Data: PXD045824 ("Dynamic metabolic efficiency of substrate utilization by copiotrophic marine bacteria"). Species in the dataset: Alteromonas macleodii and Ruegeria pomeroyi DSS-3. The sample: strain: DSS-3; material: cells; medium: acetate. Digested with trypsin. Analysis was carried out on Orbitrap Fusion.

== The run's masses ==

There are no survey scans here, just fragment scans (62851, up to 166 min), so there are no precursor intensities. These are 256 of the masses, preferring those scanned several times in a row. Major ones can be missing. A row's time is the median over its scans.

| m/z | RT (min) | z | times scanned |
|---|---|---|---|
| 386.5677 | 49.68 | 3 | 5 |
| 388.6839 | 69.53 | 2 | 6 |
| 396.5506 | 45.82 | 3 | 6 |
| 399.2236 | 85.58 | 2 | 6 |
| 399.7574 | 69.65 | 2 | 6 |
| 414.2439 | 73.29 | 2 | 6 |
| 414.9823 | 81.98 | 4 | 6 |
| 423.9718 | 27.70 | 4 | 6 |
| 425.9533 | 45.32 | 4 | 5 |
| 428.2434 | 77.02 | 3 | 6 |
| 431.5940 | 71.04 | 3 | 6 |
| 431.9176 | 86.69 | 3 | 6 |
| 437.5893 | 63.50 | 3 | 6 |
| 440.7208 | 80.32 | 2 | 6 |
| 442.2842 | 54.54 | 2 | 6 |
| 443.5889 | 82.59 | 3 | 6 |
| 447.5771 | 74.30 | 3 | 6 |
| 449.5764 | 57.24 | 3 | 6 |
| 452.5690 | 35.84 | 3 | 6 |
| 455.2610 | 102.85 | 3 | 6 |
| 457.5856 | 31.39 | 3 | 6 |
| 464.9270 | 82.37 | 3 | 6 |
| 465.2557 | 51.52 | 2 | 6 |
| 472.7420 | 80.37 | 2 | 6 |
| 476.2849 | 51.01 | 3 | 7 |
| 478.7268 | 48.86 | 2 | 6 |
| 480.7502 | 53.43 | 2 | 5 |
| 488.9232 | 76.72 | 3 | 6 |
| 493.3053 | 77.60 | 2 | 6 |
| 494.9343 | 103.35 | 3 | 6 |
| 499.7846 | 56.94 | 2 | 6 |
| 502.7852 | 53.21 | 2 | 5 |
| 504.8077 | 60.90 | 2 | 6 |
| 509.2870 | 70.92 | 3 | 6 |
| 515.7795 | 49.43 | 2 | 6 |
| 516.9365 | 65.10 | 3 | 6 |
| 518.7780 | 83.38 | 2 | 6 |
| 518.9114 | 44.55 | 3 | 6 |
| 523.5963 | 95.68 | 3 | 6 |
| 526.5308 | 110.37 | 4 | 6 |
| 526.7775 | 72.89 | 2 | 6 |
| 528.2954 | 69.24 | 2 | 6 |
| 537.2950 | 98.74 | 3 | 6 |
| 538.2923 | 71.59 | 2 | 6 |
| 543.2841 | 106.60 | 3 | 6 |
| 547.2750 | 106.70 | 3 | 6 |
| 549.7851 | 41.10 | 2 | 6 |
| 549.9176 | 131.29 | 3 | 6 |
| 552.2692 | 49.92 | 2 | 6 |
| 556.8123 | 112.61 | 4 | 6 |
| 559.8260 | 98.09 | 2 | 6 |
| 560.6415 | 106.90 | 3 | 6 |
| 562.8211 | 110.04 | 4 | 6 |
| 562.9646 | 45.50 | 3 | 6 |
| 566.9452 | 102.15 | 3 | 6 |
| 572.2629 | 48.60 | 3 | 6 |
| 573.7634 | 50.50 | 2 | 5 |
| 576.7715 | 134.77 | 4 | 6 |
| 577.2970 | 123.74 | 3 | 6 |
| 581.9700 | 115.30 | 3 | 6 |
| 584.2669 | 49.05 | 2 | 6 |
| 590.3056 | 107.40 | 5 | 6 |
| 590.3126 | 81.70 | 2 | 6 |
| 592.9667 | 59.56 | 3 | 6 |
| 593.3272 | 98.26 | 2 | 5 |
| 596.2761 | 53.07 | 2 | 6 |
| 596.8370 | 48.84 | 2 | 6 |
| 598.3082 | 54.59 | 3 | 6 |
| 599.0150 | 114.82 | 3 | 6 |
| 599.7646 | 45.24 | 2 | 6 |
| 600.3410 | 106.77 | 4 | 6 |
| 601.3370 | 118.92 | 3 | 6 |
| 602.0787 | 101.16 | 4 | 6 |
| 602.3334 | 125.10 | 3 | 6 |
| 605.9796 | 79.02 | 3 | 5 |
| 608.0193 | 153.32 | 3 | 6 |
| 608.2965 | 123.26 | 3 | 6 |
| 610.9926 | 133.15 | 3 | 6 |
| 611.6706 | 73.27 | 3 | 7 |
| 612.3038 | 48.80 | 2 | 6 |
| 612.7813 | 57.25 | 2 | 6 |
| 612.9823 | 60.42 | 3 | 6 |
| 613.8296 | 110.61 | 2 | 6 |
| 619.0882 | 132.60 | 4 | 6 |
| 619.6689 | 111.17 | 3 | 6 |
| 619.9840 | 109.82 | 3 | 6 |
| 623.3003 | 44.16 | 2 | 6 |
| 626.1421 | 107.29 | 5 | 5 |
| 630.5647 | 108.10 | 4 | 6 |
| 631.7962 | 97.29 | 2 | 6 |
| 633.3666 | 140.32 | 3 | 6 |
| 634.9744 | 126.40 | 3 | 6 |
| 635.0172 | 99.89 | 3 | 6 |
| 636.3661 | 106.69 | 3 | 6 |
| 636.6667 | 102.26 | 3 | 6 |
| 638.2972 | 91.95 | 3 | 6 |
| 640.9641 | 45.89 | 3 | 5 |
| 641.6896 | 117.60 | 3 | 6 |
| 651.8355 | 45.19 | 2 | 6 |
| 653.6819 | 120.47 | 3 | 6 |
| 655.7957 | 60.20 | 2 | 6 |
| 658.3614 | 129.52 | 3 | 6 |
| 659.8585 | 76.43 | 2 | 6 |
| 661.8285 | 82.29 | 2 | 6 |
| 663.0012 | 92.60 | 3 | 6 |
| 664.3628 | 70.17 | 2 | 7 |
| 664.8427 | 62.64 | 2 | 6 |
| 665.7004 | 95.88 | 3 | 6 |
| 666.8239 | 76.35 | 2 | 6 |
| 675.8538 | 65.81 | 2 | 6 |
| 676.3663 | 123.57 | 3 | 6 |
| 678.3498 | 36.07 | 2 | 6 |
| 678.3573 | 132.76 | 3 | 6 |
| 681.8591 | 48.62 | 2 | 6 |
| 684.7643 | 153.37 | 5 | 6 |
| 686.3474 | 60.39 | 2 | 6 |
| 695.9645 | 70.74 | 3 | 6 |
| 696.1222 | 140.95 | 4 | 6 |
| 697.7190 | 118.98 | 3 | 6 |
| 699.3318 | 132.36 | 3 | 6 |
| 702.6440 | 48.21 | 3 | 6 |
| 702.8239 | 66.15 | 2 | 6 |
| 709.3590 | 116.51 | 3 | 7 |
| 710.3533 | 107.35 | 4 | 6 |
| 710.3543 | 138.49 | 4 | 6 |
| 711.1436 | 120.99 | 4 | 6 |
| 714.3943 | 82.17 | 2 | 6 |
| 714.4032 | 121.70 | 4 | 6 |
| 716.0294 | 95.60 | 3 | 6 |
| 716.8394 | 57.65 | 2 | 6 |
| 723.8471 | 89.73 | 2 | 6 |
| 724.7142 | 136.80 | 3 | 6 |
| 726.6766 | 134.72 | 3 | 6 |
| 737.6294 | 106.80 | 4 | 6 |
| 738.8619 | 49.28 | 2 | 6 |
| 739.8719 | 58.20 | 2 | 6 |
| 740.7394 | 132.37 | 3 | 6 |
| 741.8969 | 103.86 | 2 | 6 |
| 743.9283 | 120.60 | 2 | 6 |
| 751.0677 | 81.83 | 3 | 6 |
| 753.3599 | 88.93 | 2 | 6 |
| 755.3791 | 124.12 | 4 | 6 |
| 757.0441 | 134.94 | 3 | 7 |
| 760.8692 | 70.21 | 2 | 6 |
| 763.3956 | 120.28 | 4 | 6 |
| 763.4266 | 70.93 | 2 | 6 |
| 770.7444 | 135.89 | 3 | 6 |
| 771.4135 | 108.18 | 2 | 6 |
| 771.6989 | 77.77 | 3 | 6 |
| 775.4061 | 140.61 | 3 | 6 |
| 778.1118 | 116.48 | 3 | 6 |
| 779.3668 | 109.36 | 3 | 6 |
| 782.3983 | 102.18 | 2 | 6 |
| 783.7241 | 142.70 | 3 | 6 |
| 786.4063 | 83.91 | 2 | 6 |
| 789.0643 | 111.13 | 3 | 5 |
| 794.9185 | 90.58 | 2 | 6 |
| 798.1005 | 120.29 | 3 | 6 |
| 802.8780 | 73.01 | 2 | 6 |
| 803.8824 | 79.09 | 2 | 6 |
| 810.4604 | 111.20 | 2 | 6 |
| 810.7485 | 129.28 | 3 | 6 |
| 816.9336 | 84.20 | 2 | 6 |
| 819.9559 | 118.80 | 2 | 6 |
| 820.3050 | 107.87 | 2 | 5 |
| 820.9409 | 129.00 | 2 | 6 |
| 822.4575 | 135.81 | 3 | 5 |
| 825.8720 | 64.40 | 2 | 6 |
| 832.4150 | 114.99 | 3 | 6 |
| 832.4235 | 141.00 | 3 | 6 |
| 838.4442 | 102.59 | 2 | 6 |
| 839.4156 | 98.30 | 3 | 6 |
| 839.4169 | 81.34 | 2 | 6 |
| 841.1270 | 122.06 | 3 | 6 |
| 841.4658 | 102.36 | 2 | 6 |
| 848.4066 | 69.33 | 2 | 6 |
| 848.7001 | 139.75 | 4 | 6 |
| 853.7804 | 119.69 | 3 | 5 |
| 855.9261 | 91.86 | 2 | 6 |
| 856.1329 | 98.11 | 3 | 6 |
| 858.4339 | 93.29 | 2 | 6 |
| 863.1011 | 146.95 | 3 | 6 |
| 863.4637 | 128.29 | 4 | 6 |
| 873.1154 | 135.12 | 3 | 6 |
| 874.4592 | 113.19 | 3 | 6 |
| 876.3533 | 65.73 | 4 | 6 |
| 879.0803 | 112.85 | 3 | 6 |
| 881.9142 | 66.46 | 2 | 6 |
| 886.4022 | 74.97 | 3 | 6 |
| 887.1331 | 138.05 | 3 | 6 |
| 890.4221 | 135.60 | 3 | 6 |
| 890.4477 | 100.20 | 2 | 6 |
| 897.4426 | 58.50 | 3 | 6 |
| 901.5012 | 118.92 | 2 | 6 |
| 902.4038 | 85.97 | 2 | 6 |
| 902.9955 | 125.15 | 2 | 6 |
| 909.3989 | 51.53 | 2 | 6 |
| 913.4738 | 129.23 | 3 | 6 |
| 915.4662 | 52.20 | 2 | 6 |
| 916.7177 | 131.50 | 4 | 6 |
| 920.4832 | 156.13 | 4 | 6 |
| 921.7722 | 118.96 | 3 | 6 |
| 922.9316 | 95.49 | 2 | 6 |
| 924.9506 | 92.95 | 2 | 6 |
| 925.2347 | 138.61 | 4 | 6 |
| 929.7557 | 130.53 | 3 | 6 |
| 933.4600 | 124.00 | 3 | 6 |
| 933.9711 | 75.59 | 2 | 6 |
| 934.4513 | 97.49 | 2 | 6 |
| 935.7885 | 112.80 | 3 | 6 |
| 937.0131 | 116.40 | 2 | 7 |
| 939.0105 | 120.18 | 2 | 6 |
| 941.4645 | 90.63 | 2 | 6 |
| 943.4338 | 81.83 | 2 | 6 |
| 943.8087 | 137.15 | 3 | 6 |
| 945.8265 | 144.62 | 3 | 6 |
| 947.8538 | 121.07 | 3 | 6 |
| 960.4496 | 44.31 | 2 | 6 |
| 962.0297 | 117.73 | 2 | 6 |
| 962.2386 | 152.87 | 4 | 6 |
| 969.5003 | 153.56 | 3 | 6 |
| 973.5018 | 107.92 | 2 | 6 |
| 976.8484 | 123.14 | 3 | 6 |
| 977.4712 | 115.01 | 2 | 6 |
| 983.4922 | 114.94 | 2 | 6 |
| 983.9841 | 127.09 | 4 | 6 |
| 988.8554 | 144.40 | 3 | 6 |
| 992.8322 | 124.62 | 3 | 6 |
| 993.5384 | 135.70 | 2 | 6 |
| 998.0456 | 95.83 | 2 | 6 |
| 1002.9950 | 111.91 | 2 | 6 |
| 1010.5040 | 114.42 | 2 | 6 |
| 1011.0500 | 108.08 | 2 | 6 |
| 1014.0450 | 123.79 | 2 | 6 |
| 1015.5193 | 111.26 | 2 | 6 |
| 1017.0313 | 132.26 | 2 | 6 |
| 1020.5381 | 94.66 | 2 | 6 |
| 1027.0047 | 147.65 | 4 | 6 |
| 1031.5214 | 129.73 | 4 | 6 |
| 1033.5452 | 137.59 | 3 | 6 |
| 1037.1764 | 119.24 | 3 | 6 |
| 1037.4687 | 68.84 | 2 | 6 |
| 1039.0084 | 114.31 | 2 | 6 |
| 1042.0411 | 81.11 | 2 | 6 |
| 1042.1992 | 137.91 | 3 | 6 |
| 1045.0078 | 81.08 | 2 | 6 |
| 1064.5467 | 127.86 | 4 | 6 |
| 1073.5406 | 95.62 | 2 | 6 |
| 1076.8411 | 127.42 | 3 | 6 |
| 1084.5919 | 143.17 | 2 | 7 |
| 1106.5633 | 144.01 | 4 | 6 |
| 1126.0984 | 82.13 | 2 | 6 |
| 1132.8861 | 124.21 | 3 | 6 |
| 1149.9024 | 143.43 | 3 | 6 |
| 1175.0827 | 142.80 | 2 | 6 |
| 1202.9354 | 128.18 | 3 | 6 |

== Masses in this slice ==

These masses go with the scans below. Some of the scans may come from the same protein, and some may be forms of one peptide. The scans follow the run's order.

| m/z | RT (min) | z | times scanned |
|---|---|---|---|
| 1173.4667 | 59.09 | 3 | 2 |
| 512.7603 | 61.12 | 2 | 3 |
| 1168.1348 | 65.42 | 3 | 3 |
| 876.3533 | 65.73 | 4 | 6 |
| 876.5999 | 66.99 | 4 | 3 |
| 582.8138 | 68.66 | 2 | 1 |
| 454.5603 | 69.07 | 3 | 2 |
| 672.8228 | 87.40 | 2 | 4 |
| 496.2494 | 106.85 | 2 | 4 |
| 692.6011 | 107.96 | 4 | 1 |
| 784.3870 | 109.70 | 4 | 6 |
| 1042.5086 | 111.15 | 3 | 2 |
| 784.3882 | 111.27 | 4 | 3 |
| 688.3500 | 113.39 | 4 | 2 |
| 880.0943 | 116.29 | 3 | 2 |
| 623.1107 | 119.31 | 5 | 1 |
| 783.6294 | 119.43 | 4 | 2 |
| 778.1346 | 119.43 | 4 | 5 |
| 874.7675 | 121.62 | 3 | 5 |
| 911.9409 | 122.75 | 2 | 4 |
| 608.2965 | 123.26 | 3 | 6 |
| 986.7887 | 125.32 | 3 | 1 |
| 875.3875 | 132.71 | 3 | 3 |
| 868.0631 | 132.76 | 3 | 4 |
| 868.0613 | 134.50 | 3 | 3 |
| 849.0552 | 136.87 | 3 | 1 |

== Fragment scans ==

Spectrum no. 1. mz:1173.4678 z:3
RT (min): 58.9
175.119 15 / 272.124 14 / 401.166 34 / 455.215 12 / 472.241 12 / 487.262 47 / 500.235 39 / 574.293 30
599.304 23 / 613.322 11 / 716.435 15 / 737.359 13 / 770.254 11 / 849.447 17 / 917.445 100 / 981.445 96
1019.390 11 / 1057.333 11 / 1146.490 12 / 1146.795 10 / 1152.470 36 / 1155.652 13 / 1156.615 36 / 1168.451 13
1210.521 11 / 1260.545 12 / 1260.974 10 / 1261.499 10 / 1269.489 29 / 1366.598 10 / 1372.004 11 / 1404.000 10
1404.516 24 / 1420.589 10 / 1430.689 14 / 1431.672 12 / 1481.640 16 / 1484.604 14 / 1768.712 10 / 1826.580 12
Call: VGDEVVIHC(cam)NQDDGDDEHC(cam)NGGDPM(ox)YSPSQR, 0.99
Fragment ions: 175.119 y1, 272.124 b3, 401.166 b4, 472.241 a5, 487.262 y4, 500.235 b5, 574.293 y5, 599.304 b6, 737.359 y6, 849.447 b8, 917.445 y8-CH4SO, 981.445 y8, 1019.390 y18++, 1210.521 y11, 1260.974 b23-NH3++, 1269.489 b23++, 1366.598 b12, 1372.004 y24-CH4SO++, 1404.000 y24++, 1420.589 y13-CH4SO, 1481.640 b13, 1484.604 y13, 1768.712 b16

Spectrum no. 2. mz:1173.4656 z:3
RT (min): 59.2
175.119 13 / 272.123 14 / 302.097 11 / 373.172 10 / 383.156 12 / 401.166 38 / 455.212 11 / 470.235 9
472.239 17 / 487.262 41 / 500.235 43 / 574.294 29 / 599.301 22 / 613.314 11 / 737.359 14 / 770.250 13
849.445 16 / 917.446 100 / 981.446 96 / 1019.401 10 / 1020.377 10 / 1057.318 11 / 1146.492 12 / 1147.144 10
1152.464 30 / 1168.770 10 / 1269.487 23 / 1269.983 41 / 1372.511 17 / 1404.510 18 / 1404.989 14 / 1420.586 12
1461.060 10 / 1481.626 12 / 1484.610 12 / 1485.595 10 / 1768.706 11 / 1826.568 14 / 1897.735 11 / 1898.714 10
The same precursor as scan 1 and at about the same time. Shared peaks include scan 1's b13, b16, b23++, y1, y4, y5, y6 and y8.
Call: VGDEVVIHC(cam)NQDDGDDEHC(cam)NGGDPM(ox)YSPSQR, 0.90
Fragment ions: 175.119 y1, 272.123 b3, 302.097 int(GDE), 373.172 a4, 383.156 b4-H2O, 401.166 b4, 470.235 y4-NH3, 472.239 a5, 487.262 y4, 500.235 b5, 574.294 y5, 599.301 b6, 737.359 y6, 849.445 b8, 917.446 y8-CH4SO, 981.446 y8, 1269.487 b23++, 1269.983 b23++ isotope, 1420.586 y13-CH4SO, 1481.626 b13, 1768.706 b16, 1897.735 b17

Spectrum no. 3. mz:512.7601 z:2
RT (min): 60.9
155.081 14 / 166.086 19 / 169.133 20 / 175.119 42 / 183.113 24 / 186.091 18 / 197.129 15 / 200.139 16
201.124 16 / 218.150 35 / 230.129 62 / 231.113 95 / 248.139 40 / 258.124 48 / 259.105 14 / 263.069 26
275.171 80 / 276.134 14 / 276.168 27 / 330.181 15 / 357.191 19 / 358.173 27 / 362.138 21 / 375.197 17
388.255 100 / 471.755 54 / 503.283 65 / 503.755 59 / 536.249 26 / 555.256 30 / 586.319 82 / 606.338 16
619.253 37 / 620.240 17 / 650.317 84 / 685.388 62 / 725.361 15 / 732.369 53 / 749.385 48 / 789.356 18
Call: QFVM(ox)DLGAK, 0.99
Fragment ions: 200.139 y2-H2O, 201.124 y2-NH3, 218.150 y2, 248.139 a2, 258.124 b2-H2O, 259.105 b2-NH3, 263.069 int(M(ox)D), 275.171 y3, 276.134 b2, 357.191 b3-H2O, 358.173 b3-NH3, 362.138 int(VM(ox)D), 388.255 y4, 503.283 y5, 503.755 precursor-H2O++, 586.319 y6-CH4SO, 619.253 b5-H2O, 620.240 b5-NH3, 650.317 y6, 685.388 y7-CH4SO, 749.385 y7, 789.356 b7-H2O

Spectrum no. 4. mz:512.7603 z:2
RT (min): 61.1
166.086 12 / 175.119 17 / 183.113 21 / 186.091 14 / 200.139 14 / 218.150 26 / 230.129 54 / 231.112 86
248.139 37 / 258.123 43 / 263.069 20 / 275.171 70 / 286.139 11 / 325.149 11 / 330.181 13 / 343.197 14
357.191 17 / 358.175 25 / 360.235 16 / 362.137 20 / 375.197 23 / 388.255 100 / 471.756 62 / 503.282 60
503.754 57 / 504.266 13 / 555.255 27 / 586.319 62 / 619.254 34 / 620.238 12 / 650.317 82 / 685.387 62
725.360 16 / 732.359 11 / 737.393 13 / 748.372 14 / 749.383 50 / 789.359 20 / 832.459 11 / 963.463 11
The same precursor as scan 3 and at about the same time. Shared peaks include scan 3's y2, y3, y4, y5, y6 and y7.
Call: QFVM(ox)DLGAK, 0.99
Fragment ions: 200.139 y2-H2O, 218.150 y2, 248.139 a2, 258.123 b2-H2O, 263.069 int(M(ox)D), 275.171 y3, 286.139 int(DLG), 357.191 b3-H2O, 358.175 b3-NH3, 362.137 int(VM(ox)D), 388.255 y4, 503.282 y5, 503.754 precursor-H2O++, 586.319 y6-CH4SO, 619.254 b5-H2O, 620.238 b5-NH3, 650.317 y6, 685.387 y7-CH4SO, 732.359 y7-NH3, 749.383 y7, 789.359 b7-H2O, 832.459 y8-CH4SO

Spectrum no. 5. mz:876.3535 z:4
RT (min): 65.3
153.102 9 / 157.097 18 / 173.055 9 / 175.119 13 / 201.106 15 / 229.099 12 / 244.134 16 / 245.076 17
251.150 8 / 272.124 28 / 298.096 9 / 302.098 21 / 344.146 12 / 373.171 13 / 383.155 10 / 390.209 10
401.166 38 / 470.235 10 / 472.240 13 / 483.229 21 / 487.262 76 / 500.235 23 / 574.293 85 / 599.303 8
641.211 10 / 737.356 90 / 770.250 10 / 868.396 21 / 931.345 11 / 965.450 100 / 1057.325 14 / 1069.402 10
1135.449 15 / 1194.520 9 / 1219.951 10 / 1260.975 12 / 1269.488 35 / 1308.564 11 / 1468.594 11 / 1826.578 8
Compared with scan 2, the neutral mass is about 15.99 Da lighter. Recurring here: scan 2's b4, b5, b6, b23++, y1, y4, y5 and y6. Moved by the same mass: scan 2's y8 to 965.450.
Call: VGDEVVIHC(cam)NQDDGDDEHC(cam)NGGDPMYSPSQR, 0.99
Fragment ions: 157.097 b2, 173.055 int(GD), 175.119 y1, 201.106 int(PM-CO), 229.099 int(PM), 244.134 y4++, 245.076 int(DE), 251.150 int(IH), 272.124 b3, 298.096 int(HC(cam)), 302.098 int(GDE), 344.146 int(DEV), 373.171 a4, 383.155 b4-H2O, 390.209 y3, 401.166 b4, 470.235 y4-NH3, 472.240 a5, 483.229 y8++, 487.262 y4, 500.235 b5, 574.293 y5, 599.303 b6, 737.356 y6, 868.396 y7, 965.450 y8, 1194.520 y11, 1260.975 b23-NH3++, 1269.488 b23++, 1308.564 y12, 1468.594 y13

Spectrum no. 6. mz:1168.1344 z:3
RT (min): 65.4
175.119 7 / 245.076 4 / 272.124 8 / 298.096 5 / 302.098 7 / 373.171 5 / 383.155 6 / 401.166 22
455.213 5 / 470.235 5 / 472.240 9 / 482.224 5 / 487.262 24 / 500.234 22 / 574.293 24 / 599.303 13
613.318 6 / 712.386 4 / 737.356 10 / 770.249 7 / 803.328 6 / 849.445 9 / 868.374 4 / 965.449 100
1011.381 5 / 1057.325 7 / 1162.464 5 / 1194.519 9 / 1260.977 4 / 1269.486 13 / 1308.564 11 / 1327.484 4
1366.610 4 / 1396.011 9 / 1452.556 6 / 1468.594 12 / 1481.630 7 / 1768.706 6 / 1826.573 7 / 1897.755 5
The same neutral mass as scan 5, in a different charge state and at about the same time. Recurring here: that scan's y1, y4, y5, y6, y8, y11, y12 and y13.
Call: VGDEVVIHC(cam)NQDDGDDEHC(cam)NGGDPMYSPSQR, 0.99
Fragment ions: 175.119 y1, 245.076 int(DE), 272.124 b3, 298.096 int(HC(cam)), 302.098 int(GDE), 373.171 a4, 383.155 b4-H2O, 401.166 b4, 470.235 y4-NH3, 472.240 a5, 482.224 b5-H2O, 487.262 y4, 500.234 b5, 574.293 y5, 599.303 b6, 712.386 b7, 737.356 y6, 803.328 y14++, 849.445 b8, 965.449 y8, 1011.381 y18++, 1162.464 precursor-NH3+++, 1194.519 y11, 1269.486 b23++, 1308.564 y12, 1327.484 y23++, 1366.610 b12, 1396.011 y24++, 1452.556 y25++, 1468.594 y13, 1481.630 b13, 1768.706 b16, 1897.755 b17

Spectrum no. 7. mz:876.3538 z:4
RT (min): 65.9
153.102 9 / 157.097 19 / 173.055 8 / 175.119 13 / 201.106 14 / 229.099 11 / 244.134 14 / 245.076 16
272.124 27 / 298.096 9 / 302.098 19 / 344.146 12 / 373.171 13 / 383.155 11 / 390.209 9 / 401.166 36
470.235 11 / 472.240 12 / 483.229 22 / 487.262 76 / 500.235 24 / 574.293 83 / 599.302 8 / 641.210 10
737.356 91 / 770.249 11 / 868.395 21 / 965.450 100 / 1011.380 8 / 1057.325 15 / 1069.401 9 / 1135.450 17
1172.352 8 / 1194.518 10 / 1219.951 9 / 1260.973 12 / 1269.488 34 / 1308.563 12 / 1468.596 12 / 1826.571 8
The same precursor as scan 5. The peaks in common include that scan's y5, y6, y7, y8, y8++, y11, y12 and y13.
Call: VGDEVVIHC(cam)NQDDGDDEHC(cam)NGGDPMYSPSQR, 0.99
Fragment ions: 157.097 b2, 173.055 int(GD), 175.119 y1, 201.106 int(PM-CO), 229.099 int(PM), 244.134 y4++, 245.076 int(DE), 272.124 b3, 298.096 int(HC(cam)), 302.098 int(GDE), 344.146 int(DEV), 373.171 a4, 383.155 b4-H2O, 390.209 y3, 401.166 b4, 470.235 y4-NH3, 472.240 a5, 483.229 y8++, 487.262 y4, 500.235 b5, 574.293 y5, 599.302 b6, 737.356 y6, 868.395 y7, 965.450 y8, 1011.380 y18++, 1194.518 y11, 1260.973 b23-NH3++, 1269.488 b23++, 1308.563 y12, 1468.596 y13

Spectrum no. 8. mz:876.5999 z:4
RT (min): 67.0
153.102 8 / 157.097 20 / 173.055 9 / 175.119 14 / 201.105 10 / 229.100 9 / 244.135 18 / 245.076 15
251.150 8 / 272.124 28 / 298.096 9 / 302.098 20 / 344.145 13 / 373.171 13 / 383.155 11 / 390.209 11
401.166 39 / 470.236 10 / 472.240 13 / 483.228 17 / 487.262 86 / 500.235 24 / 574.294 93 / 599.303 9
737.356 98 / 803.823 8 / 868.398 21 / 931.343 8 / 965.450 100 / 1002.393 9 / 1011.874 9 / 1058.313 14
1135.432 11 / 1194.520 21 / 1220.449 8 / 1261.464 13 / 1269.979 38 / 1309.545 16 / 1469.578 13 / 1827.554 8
Relative to scan 7, the neutral mass is about 0.98 Da heavier. Shared peaks include scan 7's y4, y4++, y5, y6, y7, y8, y8++ and y11. Moved by the same mass, divided by the ion's charge: scan 7's b23++ to 1269.979, y12 to 1309.545, y13 to 1469.578, y18++ to 1011.874.
Call: VGDEVVIHC(cam)NQDDGDDEHC(cam)N(deam)GGDPMYSPSQR, 0.99
Fragment ions: 157.097 b2, 173.055 int(GD), 175.119 y1, 201.105 int(PM-CO), 229.100 int(PM), 244.135 y4++, 245.076 int(DE), 251.150 int(IH), 272.124 b3, 298.096 int(HC(cam)), 302.098 int(GDE), 344.145 int(DEV), 373.171 a4, 383.155 b4-H2O, 390.209 y3, 401.166 b4, 470.236 y4-NH3, 472.240 a5, 483.228 y8++, 487.262 y4, 500.235 b5, 574.294 y5, 599.303 b6, 737.356 y6, 803.823 y14++, 868.398 y7, 931.343 y24+++, 965.450 y8, 1011.874 y18++, 1135.432 y30+++, 1194.520 y11, 1261.464 b23-NH3++, 1269.979 b23++, 1309.545 y12, 1469.578 y13

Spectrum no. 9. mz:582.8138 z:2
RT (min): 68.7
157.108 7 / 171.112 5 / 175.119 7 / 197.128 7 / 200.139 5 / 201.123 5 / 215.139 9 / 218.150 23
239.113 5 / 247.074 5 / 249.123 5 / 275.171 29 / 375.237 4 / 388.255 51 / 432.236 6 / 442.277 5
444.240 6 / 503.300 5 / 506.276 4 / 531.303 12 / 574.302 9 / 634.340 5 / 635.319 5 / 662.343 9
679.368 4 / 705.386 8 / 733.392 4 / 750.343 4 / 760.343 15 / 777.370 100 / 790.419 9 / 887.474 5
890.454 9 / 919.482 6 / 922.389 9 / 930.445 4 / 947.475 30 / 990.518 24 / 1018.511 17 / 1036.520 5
Relative to scan 4, this peptide measures about 140.11 Da heavier. Shared peaks include that scan's y2, y3 and y4.
Call: RQFVMDLGAK, 0.99
Fragment ions: 171.112 int(LG), 200.139 y2-H2O, 201.123 y2-NH3, 218.150 y2, 247.074 int(MD), 275.171 y3, 388.255 y4, 432.236 b3, 531.303 b4, 574.302 precursor-NH3++, 662.343 b5, 733.392 y7, 760.343 b6-NH3, 777.370 b6, 890.454 b7, 919.482 a8, 930.445 b8-NH3, 947.475 b8, 990.518 a9, 1018.511 b9

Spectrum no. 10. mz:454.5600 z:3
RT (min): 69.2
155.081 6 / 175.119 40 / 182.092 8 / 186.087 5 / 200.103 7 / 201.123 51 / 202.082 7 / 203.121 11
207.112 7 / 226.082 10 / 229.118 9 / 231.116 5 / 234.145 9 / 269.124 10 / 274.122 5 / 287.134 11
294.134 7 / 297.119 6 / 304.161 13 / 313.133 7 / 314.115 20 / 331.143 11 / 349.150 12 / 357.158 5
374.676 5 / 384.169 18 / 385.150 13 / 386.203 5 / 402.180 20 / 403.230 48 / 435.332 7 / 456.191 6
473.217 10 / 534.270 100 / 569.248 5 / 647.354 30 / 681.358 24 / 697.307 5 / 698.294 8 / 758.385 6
Call: QAMAANQLMVER, 0.99
Fragment ions: 175.119 y1, 182.092 b2-H2O, 186.087 int(AN), 200.103 b2, 201.123 int(VE-CO), 203.121 int(MV-CO), 229.118 int(VE), 231.116 int(MV), 274.122 int(AMA), 287.134 y2-NH3, 304.161 y2, 313.133 b3-H2O, 314.115 b3-NH3, 331.143 b3, 384.169 b4-H2O, 385.150 b4-NH3, 386.203 y3-NH3, 402.180 b4, 403.230 y3, 456.191 b5-NH3, 473.217 b5, 534.270 y4, 569.248 b6-H2O, 647.354 y5, 697.307 b7-H2O, 698.294 b7-NH3, 758.385 y6-NH3

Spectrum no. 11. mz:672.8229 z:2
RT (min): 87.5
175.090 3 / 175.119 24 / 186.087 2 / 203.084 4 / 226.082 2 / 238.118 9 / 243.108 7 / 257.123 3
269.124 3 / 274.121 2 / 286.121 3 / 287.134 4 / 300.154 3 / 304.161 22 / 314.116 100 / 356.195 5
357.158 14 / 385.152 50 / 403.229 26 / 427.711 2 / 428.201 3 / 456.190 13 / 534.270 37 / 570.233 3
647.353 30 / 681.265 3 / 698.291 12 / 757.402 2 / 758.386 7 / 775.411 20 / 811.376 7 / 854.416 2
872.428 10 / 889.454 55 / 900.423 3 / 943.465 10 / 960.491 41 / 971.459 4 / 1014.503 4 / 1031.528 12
Against scan 10, the neutral mass is about 17.03 Da lighter. The peaks in common include scan 10's y1, y2, y3, y4 and y5. Moved by the same mass: that scan's b3 to 314.116, b4 to 385.152, b5 to 456.190.
Call: (pyro)-QAMAANQLMVER, 0.99
Fragment ions: 175.090 int(AM-CO), 175.119 y1, 186.087 int(AN), 203.084 int(AM), 243.108 int(NQ), 257.123 int(AAN), 274.121 int(AMA), 286.121 a3, 287.134 y2-NH3, 304.161 y2, 314.116 b3, 356.195 int(NQL), 357.158 a4, 385.152 b4, 403.229 y3, 456.190 b5, 534.270 y4, 570.233 b6, 647.353 y5, 681.265 b7-NH3, 698.291 b7, 757.402 y6-H2O, 758.386 y6-NH3, 775.411 y6, 811.376 b8, 872.428 y7-NH3, 889.454 y7, 943.465 y8-NH3, 960.491 y8, 1014.503 y9-NH3, 1031.528 y9

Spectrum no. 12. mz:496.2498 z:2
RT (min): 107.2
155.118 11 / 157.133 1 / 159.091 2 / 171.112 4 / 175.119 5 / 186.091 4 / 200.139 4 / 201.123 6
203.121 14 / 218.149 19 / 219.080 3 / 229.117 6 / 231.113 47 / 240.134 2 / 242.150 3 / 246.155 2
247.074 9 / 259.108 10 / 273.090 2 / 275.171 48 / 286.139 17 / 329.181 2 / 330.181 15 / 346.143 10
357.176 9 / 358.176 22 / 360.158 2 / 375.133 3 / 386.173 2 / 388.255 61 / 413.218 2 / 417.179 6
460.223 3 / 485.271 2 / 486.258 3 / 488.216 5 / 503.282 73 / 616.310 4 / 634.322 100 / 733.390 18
Compared with scan 3, the neutral mass is about 33.02 Da lighter. The peaks in common include that scan's y2, y3, y4 and y5.
Call: (pyro)-QFVMDLGAK, 0.99
Fragment ions: 171.112 int(LG), 200.139 y2-H2O, 201.123 y2-NH3, 218.149 y2, 219.080 int(MD-CO), 229.117 int(DL), 231.113 a2, 242.150 int(LGA), 247.074 int(MD), 259.108 b2, 275.171 y3, 286.139 int(DLG), 330.181 a3, 346.143 int(VMD), 357.176 int(DLGA), 358.176 b3, 360.158 int(MDL), 388.255 y4, 417.179 int(MDLG), 485.271 y5-H2O, 486.258 y5-NH3, 503.282 y5, 616.310 y6-H2O, 634.322 y6, 733.390 y7

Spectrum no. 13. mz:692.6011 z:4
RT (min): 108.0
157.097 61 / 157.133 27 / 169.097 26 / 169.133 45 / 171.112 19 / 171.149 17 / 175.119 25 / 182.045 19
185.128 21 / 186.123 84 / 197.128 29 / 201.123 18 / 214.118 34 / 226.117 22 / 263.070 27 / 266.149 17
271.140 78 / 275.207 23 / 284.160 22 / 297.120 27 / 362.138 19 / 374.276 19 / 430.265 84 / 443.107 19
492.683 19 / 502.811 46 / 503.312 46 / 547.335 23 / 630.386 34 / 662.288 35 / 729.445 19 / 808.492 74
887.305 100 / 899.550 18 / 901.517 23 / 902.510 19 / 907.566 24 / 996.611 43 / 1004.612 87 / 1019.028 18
Call: GVNVDM(ox)VFEHPGESTFPVSTFVVKK via the M+1 peak, 0.85
Fragment ions: 157.097 b2, 266.149 int(PVS-H2O), 271.140 b3, 275.207 y2, 284.160 int(PVS), 362.138 int(VDM(ox)), 374.276 y3, 502.811 y9++, 503.312 y9++ isotope, 808.492 y7, 907.566 y8, 1004.612 y9

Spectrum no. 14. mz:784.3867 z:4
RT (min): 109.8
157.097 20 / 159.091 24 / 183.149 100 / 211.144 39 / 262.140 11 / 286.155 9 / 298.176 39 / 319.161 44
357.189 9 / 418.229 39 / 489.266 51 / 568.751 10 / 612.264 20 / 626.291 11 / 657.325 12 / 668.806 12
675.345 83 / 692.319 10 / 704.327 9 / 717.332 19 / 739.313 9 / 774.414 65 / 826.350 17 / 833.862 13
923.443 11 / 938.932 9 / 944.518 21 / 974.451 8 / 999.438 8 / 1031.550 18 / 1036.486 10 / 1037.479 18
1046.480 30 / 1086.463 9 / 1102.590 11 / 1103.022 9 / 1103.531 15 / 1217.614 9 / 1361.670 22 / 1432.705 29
Call: GVPISPFDGHGQPYHIAGSDASGIVWAVGDK, 0.90
Fragment ions: 157.097 b2, 159.091 immonium W, 183.149 int(PI-CO), 211.144 int(PI), 262.140 y2, 286.155 int(VW), 298.176 int(PIS), 319.161 y3, 357.189 int(VWA), 418.229 y4, 489.266 y5, 657.325 int(PISPFD), 675.345 y6, 774.414 y7, 944.518 y9, 1031.550 y10, 1102.590 y11, 1217.614 y12, 1361.670 y14, 1432.705 y15

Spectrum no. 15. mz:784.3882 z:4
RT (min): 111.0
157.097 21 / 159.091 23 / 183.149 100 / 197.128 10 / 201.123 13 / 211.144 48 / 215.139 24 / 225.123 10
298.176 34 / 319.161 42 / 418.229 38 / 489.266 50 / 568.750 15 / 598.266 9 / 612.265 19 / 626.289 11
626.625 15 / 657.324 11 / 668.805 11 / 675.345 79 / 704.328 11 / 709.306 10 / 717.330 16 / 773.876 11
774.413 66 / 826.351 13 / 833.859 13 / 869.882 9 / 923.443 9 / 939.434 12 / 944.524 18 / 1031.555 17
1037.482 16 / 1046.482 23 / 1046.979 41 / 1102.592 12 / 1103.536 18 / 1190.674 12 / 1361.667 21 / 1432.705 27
Same precursor as scan 14. Shared peaks include scan 14's y5, y6, y7, y9, y10, y11, y14 and y15.
Call: GVPISPFDGHGQPYHIAGSDASGIVWAVGDK, 0.90
Fragment ions: 157.097 b2, 159.091 immonium W, 183.149 int(PI-CO), 197.128 int(VP), 201.123 int(IS), 211.144 int(PI), 298.176 int(PIS), 319.161 y3, 418.229 y4, 489.266 y5, 657.324 int(PISPFD), 675.345 y6, 774.413 y7, 944.524 y9, 1031.555 y10, 1102.592 y11, 1361.667 y14, 1432.705 y15

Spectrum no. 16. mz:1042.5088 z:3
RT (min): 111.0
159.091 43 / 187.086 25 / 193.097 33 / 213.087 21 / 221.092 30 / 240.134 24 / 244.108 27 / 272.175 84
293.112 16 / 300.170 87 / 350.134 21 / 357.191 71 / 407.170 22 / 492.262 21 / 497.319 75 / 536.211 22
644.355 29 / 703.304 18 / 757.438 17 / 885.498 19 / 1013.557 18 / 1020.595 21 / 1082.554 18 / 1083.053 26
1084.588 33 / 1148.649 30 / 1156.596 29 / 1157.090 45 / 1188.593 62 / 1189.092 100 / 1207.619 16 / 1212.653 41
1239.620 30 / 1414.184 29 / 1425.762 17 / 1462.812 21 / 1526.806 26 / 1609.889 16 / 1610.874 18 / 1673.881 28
Call: IWGYETPDGSFAQFTNVQAQQLM(ox)PRPK, 0.99
Fragment ions: 159.091 immonium W, 193.097 int(GY-CO), 213.087 int(PD), 221.092 int(GY), 244.108 int(WG), 272.175 a2, 293.112 int(YE), 300.170 b2, 350.134 int(GYE), 357.191 b3, 407.170 int(WGY), 497.319 y4, 536.211 int(WGYE), 644.355 y5, 757.438 y6, 885.498 y7, 1013.557 y8, 1020.595 y9-CH4SO, 1082.554 y19++, 1083.053 y19++ isotope, 1084.588 y9, 1148.649 y10-CH4SO, 1156.596 y21-CH4SO++, 1157.090 y21-CH4SO++ isotope, 1188.593 y21++, 1189.092 y21++ isotope, 1212.653 y10, 1425.762 y12, 1462.812 y13-CH4SO, 1526.806 y13, 1609.889 y14-CH4SO, 1673.881 y14

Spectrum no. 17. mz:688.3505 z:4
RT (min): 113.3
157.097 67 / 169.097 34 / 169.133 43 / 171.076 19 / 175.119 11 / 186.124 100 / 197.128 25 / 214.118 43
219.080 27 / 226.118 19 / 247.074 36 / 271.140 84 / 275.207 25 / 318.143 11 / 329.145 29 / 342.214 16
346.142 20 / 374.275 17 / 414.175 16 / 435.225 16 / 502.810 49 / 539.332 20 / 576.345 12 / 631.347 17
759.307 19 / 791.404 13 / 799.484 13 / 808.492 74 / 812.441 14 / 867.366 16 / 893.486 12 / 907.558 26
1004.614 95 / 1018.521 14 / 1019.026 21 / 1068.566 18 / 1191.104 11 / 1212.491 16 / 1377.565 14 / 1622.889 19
Call: GVNVDMVFEHPGESTFPVSTFVVKK, 0.90
Fragment ions: 157.097 b2, 169.133 int(PV-CO), 186.124 int(VN-CO), 197.128 int(PV), 214.118 int(VN), 219.080 int(DM-CO), 247.074 int(DM), 271.140 b3, 275.207 y2, 329.145 int(NVD), 346.142 int(VDM), 374.275 y3, 414.175 int(FEH), 435.225 int(VSTF), 502.810 y9++, 576.345 y10++, 631.347 int(PVSTFV), 808.492 y7, 907.558 y8, 1004.614 y9, 1018.521 y18++, 1019.026 y18++ isotope, 1191.104 y21++, 1622.889 y15

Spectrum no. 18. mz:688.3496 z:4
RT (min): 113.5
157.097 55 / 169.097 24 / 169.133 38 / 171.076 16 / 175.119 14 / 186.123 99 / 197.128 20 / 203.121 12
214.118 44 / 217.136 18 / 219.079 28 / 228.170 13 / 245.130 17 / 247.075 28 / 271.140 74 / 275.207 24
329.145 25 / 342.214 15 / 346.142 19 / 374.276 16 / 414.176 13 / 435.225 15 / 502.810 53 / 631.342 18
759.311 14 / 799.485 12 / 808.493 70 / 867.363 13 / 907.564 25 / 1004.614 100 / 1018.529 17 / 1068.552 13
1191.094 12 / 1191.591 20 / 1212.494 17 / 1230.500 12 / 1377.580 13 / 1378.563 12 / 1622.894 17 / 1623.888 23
The same precursor as scan 17 and at about the same time. Shared peaks include that scan's y2, y3, y7, y8, y9, y9++, y18++ and y21++.
Call: GVNVDMVFEHPGESTFPVSTFVVKK, 0.90
Fragment ions: 157.097 b2, 169.133 int(PV-CO), 186.123 int(VN-CO), 197.128 int(PV), 214.118 int(VN), 219.079 int(DM-CO), 228.170 int(VK), 245.130 int(FP), 247.075 int(DM), 271.140 b3, 275.207 y2, 329.145 int(NVD), 346.142 int(VDM), 374.276 y3, 414.176 int(FEH), 435.225 int(VSTF), 502.810 y9++, 631.342 int(PVSTFV), 808.493 y7, 907.564 y8, 1004.614 y9, 1018.529 y18++, 1191.094 y21++, 1191.591 y21++ isotope

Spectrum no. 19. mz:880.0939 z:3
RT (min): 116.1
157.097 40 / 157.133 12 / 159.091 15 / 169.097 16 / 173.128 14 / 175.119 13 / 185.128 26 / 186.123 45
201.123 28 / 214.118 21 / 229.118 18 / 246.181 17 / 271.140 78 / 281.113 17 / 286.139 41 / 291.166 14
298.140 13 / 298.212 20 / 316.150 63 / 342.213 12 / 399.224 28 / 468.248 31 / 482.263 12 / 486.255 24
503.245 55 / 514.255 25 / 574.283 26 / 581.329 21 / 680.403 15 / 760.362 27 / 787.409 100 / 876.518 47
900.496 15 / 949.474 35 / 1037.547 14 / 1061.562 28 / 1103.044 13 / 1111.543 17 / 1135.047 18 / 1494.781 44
Against scan 18, this peptide measures about 112.11 Da lighter. The peaks in common include that scan's b2 and b3. Moved by the same mass, divided by the ion's charge: scan 18's y21++ to 1135.047 (y20++ here).
Call: GVNVDM(ox)VFEHPGESTFPVSTFVVK, 0.90
Fragment ions: 157.097 b2, 173.128 y3++, 246.181 y2, 271.140 b3, 680.403 y6, 876.518 y8, 1103.044 y20-CH4SO++, 1135.047 y20++, 1494.781 y14

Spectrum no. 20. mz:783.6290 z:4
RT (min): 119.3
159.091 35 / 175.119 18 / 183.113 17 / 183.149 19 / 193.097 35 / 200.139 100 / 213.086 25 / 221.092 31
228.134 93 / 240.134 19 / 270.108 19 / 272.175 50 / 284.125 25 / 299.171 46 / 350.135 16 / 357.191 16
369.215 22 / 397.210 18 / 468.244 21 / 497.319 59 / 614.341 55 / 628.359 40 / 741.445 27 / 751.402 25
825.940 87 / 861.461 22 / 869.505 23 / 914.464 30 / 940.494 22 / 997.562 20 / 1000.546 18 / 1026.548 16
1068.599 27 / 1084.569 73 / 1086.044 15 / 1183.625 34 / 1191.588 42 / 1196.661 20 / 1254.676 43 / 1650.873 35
Call: IWGYETPDGSFAQFTNVQAQQLMPRPK plus a sodium ion in place of a proton (+21.982 Da), site not determined, 0.40
Fragment ions: 159.091 immonium W, 272.175 a2, 299.171 int(VQA), 350.135 int(GYE), 357.191 b3, 497.319 y4, 628.359 y5, 741.445 y6, 869.505 y7, 997.562 y8, 1068.599 y9, 1191.588 y21++, 1196.661 y10

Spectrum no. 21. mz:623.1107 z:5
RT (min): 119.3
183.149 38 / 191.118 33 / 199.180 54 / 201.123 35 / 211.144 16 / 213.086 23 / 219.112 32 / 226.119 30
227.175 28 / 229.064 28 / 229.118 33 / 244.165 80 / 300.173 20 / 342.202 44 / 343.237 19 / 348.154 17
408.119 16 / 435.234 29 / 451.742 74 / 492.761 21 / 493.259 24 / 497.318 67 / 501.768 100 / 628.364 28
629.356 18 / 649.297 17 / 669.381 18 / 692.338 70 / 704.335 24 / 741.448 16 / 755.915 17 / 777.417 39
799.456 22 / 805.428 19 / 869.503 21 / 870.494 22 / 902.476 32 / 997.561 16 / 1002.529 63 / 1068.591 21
Call: IWGYETPDGSFAQFTNVQAQQLMPRPK via the M+2 peak, 0.90
Fragment ions: 244.165 y2, 300.173 b2, 497.318 y4, 628.364 y5, 649.297 b5, 741.448 y6, 755.915 y13++, 869.503 y7, 997.561 y8, 1002.529 y17++, 1068.591 y9

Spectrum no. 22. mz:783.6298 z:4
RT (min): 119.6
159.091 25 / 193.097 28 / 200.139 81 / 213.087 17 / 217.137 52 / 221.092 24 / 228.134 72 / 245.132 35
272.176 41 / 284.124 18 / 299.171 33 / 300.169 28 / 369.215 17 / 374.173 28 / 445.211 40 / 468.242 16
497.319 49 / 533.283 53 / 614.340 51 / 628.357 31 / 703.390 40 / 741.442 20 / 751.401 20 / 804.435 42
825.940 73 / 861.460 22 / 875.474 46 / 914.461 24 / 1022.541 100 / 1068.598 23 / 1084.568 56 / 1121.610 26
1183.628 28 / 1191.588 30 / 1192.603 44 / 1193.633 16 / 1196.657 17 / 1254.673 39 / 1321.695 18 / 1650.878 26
Call: IWGYETPDGSFAQFTNVQAQQLMPRPK with a sodium ion in place of a proton (+21.982 Da); the site is not settled, 0.40
Fragment ions: 159.091 immonium W, 272.176 a2, 300.169 b2, 497.319 y4, 628.357 y5, 741.442 y6, 1068.598 y9, 1191.588 y21++, 1196.657 y10

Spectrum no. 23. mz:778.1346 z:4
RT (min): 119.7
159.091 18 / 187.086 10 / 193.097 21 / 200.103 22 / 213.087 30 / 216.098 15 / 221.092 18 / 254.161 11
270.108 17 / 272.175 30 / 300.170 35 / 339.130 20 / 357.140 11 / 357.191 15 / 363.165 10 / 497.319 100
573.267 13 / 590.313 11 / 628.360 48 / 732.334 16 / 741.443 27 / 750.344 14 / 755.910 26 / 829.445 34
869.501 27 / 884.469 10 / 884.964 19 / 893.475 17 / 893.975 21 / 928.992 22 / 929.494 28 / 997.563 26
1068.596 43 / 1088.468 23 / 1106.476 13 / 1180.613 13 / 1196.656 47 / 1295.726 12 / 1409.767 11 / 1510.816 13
Relative to scan 16, this peptide measures about 16.00 Da lighter. The peaks in common include that scan's b2, b3 and y4. Moved by the same mass: that scan's y5 to 628.360, y6 to 741.443, y7 to 869.501, y8 to 997.563, y9 to 1068.596.
Call: IWGYETPDGSFAQFTNVQAQQLMPRPK, 0.99
Fragment ions: 159.091 immonium W, 193.097 int(GY-CO), 200.103 int(AQ), 213.087 int(PD), 216.098 int(TN), 221.092 int(GY), 254.161 int(PR), 270.108 int(PDG), 272.175 a2, 300.170 b2, 357.140 int(PDGS), 357.191 b3, 363.165 int(FTN), 497.319 y4, 590.313 y10-NH3++, 628.360 y5, 732.334 b6-H2O, 741.443 y6, 750.344 b6, 755.910 y13++, 829.445 y14++, 869.501 y7, 884.469 y15-H2O++, 884.964 y15-NH3++, 893.475 y15++, 893.975 y15++ isotope, 928.992 y16++, 929.494 y16++ isotope, 997.563 y8, 1068.596 y9, 1088.468 b10-H2O, 1106.476 b10, 1196.656 y10, 1295.726 y11, 1409.767 y12, 1510.816 y13

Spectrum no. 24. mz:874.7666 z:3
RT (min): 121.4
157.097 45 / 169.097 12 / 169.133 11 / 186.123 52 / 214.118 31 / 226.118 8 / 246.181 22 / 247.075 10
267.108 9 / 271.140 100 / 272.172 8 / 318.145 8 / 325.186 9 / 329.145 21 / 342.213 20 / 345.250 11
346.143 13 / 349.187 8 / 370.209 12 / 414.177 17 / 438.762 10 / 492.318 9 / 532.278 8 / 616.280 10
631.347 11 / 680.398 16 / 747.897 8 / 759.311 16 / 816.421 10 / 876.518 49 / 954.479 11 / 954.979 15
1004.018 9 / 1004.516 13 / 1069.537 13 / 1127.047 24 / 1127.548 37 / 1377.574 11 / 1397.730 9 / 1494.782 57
Against scan 19, this peptide measures about 15.98 Da lighter. Recurring here: scan 19's b2, b3, y2, y6, y8 and y14. Shifted by that mass, divided by the ion's charge: scan 19's y20++ to 1127.047.
Call: GVNVDMVFEHPGESTFPVSTFVVK, 0.99
Fragment ions: 157.097 b2, 186.123 int(VN-CO), 214.118 int(VN), 246.181 y2, 247.075 int(DM), 267.108 int(EH), 271.140 b3, 329.145 int(NVD), 342.213 a4, 345.250 y3, 346.143 int(VDM), 370.209 b4, 414.177 int(FEH), 438.762 y8++, 492.318 y4, 532.278 int(PVSTF), 616.280 b6, 631.347 int(PVSTFV), 680.398 y6, 747.897 y14++, 816.421 y15++, 876.518 y8, 954.479 y17++, 954.979 y17++ isotope, 1004.018 y18++, 1004.516 y18++ isotope, 1069.537 y19++, 1127.047 y20++, 1127.548 y20++ isotope, 1397.730 y13, 1494.782 y14

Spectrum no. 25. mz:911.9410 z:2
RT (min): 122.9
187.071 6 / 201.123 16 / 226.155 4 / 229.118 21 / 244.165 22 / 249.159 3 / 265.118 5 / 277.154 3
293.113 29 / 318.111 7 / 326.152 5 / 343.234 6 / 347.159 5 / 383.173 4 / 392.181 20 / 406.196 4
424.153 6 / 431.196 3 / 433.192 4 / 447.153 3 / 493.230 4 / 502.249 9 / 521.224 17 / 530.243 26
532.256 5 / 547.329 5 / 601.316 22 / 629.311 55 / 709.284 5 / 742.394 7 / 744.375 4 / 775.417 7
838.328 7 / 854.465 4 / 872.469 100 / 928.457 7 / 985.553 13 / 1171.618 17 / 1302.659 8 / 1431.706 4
Call: DLYEMGEIPPMGFVPK, 0.99
Fragment ions: 187.071 int(GE), 201.123 a2, 226.155 y2-H2O, 229.118 b2, 244.165 y2, 249.159 int(LY-CO), 265.118 int(YE-CO), 277.154 int(LY), 293.113 int(YE), 318.111 int(EMG), 326.152 int(PPM), 343.234 y3, 383.173 int(PPMG), 392.181 b3, 406.196 int(LYE), 424.153 int(YEM), 431.196 int(MGEI), 433.192 int(PMGF), 447.153 int(EMGE), 493.230 a4, 521.224 b4, 530.243 int(PPMGF), 532.256 int(PMGFV), 547.329 y5, 629.311 int(PPMGFV), 709.284 b6, 775.417 y7, 838.328 b7, 872.469 y8, 985.553 y9, 1171.618 y11, 1302.659 y12, 1431.706 y13

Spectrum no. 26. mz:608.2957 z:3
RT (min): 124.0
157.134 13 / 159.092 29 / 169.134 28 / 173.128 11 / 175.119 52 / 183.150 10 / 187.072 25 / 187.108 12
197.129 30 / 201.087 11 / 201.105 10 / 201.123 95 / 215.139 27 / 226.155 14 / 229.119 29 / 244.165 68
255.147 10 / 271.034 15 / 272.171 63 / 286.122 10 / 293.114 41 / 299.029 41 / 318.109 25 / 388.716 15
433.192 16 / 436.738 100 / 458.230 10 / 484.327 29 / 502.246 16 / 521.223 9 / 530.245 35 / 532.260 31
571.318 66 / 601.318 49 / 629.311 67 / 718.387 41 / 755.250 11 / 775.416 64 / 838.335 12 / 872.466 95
Same neutral mass as scan 25, at another charge. Recurring here: scan 25's b2, b4, b7, y2, y7 and y8.
Call: DLYEMGEIPPMGFVPK, 0.90
Fragment ions: 201.123 a2, 226.155 y2-H2O, 229.119 b2, 244.165 y2, 286.122 int(PMG), 318.109 int(EMG), 433.192 int(PMGF), 436.738 y8++, 521.223 b4, 530.245 int(PPMGF), 532.260 y14+++, 629.311 int(PPMGFV), 775.416 y7, 838.335 b7, 872.466 y8

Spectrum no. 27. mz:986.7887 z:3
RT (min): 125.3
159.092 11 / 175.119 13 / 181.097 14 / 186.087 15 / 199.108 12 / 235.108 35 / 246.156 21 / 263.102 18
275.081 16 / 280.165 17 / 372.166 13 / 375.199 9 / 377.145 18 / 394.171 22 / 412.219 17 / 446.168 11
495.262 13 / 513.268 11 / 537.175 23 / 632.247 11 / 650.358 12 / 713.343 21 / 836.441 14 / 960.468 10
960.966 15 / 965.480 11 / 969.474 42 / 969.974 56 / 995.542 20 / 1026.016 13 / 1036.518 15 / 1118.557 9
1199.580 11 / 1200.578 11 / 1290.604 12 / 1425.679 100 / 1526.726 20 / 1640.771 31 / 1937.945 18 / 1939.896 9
Call: DFNC(cam)WGQLPTVNTPEYAEWFKEAR, 0.99
Fragment ions: 159.092 immonium W, 175.119 y1, 181.097 int(PT-H2O), 186.087 int(GQ), 199.108 int(PT), 235.108 a2, 246.156 y2, 263.102 b2, 275.081 int(NC(cam)), 372.166 int(WGQ), 375.199 y3, 377.145 b3, 412.219 int(PTVN), 513.268 int(PTVNT), 537.175 b4, 650.358 y5, 713.343 y11++, 836.441 y6, 960.468 y16-H2O++, 960.966 y16-NH3++, 965.480 y7, 969.474 y16++, 969.974 y16++ isotope, 1026.016 y17++, 1036.518 y8, 1118.557 y19++, 1199.580 y9, 1200.578 y9 isotope, 1425.679 y11, 1526.726 y12, 1640.771 y13, 1937.945 y16

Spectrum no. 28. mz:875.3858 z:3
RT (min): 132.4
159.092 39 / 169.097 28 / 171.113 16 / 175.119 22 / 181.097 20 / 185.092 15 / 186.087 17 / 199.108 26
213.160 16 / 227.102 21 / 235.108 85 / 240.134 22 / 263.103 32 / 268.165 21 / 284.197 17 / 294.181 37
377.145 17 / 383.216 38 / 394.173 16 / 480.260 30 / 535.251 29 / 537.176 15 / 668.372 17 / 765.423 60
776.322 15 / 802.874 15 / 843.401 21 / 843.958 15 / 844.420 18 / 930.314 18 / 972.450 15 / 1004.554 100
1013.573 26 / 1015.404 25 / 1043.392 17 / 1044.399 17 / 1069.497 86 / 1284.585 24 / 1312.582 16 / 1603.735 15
Call: no peptide assigned

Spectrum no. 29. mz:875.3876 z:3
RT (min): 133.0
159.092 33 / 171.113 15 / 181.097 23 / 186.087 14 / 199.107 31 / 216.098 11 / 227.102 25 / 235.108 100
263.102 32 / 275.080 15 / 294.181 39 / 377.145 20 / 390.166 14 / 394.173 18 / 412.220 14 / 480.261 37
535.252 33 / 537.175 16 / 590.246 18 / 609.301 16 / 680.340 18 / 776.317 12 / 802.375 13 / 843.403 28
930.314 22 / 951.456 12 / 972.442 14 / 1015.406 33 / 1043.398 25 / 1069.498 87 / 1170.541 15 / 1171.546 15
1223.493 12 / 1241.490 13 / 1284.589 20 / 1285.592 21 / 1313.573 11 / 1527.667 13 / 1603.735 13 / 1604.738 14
Call: not identified

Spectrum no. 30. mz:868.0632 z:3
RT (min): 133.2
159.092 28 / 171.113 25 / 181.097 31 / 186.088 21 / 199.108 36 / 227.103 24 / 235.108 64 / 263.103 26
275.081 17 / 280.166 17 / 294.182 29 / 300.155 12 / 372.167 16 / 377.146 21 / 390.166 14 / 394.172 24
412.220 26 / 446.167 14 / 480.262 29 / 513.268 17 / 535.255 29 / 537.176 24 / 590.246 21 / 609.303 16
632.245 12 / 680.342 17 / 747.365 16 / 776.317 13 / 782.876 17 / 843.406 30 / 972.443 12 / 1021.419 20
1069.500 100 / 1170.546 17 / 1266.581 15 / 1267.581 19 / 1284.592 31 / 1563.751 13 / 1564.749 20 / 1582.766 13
Compared with scan 27, this peptide measures about 356.18 Da lighter. Shared peaks include that scan's b2, b3 and b4. Moved by the same mass: that scan's y5 to 294.182 (y2 here), y6 to 480.262 (y3 here), y7 to 609.303 (y4 here), y8 to 680.342 (y5 here), y9 to 843.406 (y6 here).
Call: DFNC(cam)WGQLPTVNTPEYAEWFK, 0.99
Fragment ions: 159.092 immonium W, 171.113 int(PT-CO), 181.097 int(PT-H2O), 186.088 int(GQ), 199.108 int(PT), 227.103 int(PE), 235.108 a2, 263.103 b2, 275.081 int(NC(cam)), 294.182 y2, 372.167 int(WGQ), 377.146 b3, 390.166 int(PEY), 412.220 int(PTVN), 480.262 y3, 513.268 int(PTVNT), 535.255 y8++, 537.176 b4, 590.246 int(PEYAE), 609.303 y4, 680.342 y5, 782.876 y13-NH3++, 843.406 y6, 972.443 y7, 1021.419 b8, 1069.500 y8, 1170.546 y9, 1266.581 y10-H2O, 1267.581 y10-H2O isotope, 1284.592 y10, 1563.751 y13-H2O, 1564.749 y13-H2O isotope

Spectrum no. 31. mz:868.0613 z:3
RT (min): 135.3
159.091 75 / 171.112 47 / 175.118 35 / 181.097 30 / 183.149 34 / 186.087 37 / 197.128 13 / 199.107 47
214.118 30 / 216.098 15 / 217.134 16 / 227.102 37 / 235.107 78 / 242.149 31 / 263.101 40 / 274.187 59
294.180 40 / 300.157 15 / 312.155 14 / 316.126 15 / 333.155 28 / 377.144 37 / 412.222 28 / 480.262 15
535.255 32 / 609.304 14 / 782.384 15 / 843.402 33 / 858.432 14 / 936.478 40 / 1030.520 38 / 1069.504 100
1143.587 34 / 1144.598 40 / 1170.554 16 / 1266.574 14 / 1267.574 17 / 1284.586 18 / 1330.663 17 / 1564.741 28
Same precursor as scan 30, but 2 min later. Recurring here: scan 30's y2, y3, y4, y6, y8, y8++, y9 and y10.
Call: DFNC(cam)WGQLPTVNTPEYAEWFK, 0.90
Fragment ions: 159.091 immonium W, 171.112 int(PT-CO), 181.097 int(PT-H2O), 186.087 int(GQ), 199.107 int(PT), 214.118 int(VN), 216.098 int(NT), 227.102 int(PE), 235.107 a2, 242.149 int(QL), 263.101 b2, 294.180 y2, 316.126 int(EW), 377.144 b3, 412.222 int(PTVN), 480.262 y3, 535.255 y8++, 609.304 y4, 782.384 y13-H2O++, 843.402 y6, 1069.504 y8, 1170.554 y9, 1266.574 y10-H2O, 1267.574 y10-NH3, 1284.586 y10, 1564.741 y13-NH3

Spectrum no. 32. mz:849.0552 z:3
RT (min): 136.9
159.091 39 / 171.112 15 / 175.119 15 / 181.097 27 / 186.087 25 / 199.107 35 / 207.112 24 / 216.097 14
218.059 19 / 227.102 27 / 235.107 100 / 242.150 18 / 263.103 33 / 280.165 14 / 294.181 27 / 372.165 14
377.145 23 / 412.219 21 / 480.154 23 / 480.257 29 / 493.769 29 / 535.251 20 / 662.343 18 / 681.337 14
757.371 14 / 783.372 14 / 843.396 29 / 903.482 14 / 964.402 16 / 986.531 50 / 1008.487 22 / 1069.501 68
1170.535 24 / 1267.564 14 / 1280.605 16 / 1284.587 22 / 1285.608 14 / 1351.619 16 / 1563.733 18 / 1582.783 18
Compared with scan 31, this peptide measures about 57.02 Da lighter. Recurring here: that scan's b3, y2, y3, y6, y8, y8++, y9 and y10.
Call: DFNCWGQLPTVNTPEYAEWFK, 0.99
Fragment ions: 159.091 immonium W, 171.112 int(PT-CO), 181.097 int(PT-H2O), 186.087 int(GQ), 199.107 int(PT), 216.097 int(NT), 218.059 int(NC), 227.102 int(PE), 235.107 a2, 242.150 int(QL), 263.103 b2, 294.181 y2, 372.165 int(WGQ), 377.145 b3, 412.219 int(PTVN), 480.154 b4, 480.257 y3, 535.251 y8++, 843.396 y6, 964.402 b8, 1069.501 y8, 1170.535 y9, 1267.564 y10-NH3, 1284.587 y10, 1563.733 y13-H2O

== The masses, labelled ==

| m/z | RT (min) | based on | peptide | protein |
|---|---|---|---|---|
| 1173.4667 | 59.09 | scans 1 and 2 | VGDEVVIHC(cam)NQDDGDDEHC(cam)NGGDPM(ox)YSPSQR | ccrA |
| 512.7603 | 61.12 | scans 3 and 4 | QFVM(ox)DLGAK | ccrA |
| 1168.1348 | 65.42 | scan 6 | VGDEVVIHC(cam)NQDDGDDEHC(cam)NGGDPMYSPSQR | ccrA |
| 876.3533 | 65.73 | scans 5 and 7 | VGDEVVIHC(cam)NQDDGDDEHC(cam)NGGDPMYSPSQR | ccrA |
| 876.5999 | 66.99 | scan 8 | VGDEVVIHC(cam)NQDDGDDEHC(cam)N(deam)GGDPMYSPSQR | ccrA |
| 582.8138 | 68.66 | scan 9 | RQFVMDLGAK | ccrA |
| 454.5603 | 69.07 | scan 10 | QAMAANQLMVER | ccrA |
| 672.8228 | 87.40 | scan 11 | (pyro)-QAMAANQLMVER | ccrA |
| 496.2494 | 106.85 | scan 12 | (pyro)-QFVMDLGAK | ccrA |
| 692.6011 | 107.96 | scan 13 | GVNVDM(ox)VFEHPGESTFPVSTFVVKK via the M+1 peak | ccrA |
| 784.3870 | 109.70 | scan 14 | GVPISPFDGHGQPYHIAGSDASGIVWAVGDK | ccrA |
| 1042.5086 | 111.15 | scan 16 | IWGYETPDGSFAQFTNVQAQQLM(ox)PRPK | ccrA |
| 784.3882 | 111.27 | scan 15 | GVPISPFDGHGQPYHIAGSDASGIVWAVGDK | ccrA |
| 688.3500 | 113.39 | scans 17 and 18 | GVNVDMVFEHPGESTFPVSTFVVKK | ccrA |
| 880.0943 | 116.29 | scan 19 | GVNVDM(ox)VFEHPGESTFPVSTFVVK | ccrA |
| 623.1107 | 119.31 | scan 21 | IWGYETPDGSFAQFTNVQAQQLMPRPK via the M+2 peak | ccrA |
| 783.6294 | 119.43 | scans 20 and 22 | IWGYETPDGSFAQFTNVQAQQLMPRPK and a sodium ion in place of a proton (+21.982 Da), position not fixed by the fragments (only a guess) | ccrA, if the peptide is right |
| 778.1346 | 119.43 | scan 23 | IWGYETPDGSFAQFTNVQAQQLMPRPK | ccrA |
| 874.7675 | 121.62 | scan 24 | GVNVDMVFEHPGESTFPVSTFVVK | ccrA |
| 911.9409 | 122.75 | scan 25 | DLYEMGEIPPMGFVPK | ccrA |
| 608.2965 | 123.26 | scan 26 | DLYEMGEIPPMGFVPK | ccrA |
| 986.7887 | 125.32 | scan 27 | DFNC(cam)WGQLPTVNTPEYAEWFKEAR | ccrA |
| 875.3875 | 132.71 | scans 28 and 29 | unassigned | - |
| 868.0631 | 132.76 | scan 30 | DFNC(cam)WGQLPTVNTPEYAEWFK | ccrA |
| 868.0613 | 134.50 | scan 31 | DFNC(cam)WGQLPTVNTPEYAEWFK | ccrA |
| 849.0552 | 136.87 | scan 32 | DFNCWGQLPTVNTPEYAEWFK | ccrA |

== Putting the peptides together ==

- Scans 1, 2, 3, 4, 5, 6, 7, 8, 9, 10, 11, 12, 13, 14, 15, 16, 17, 18, 19, 21, 23, 24, 25, 26, 27, 30, 31 and 32: 11 peptides of Crotonyl-CoA reductase (ccrA, Q5LXF6). These scans cover residues 18-33, 86-116, 122-179, 248-257, 264-287, 300-324 and 363-374 of its 428 residues. Scans 20 and 22 may belong here too.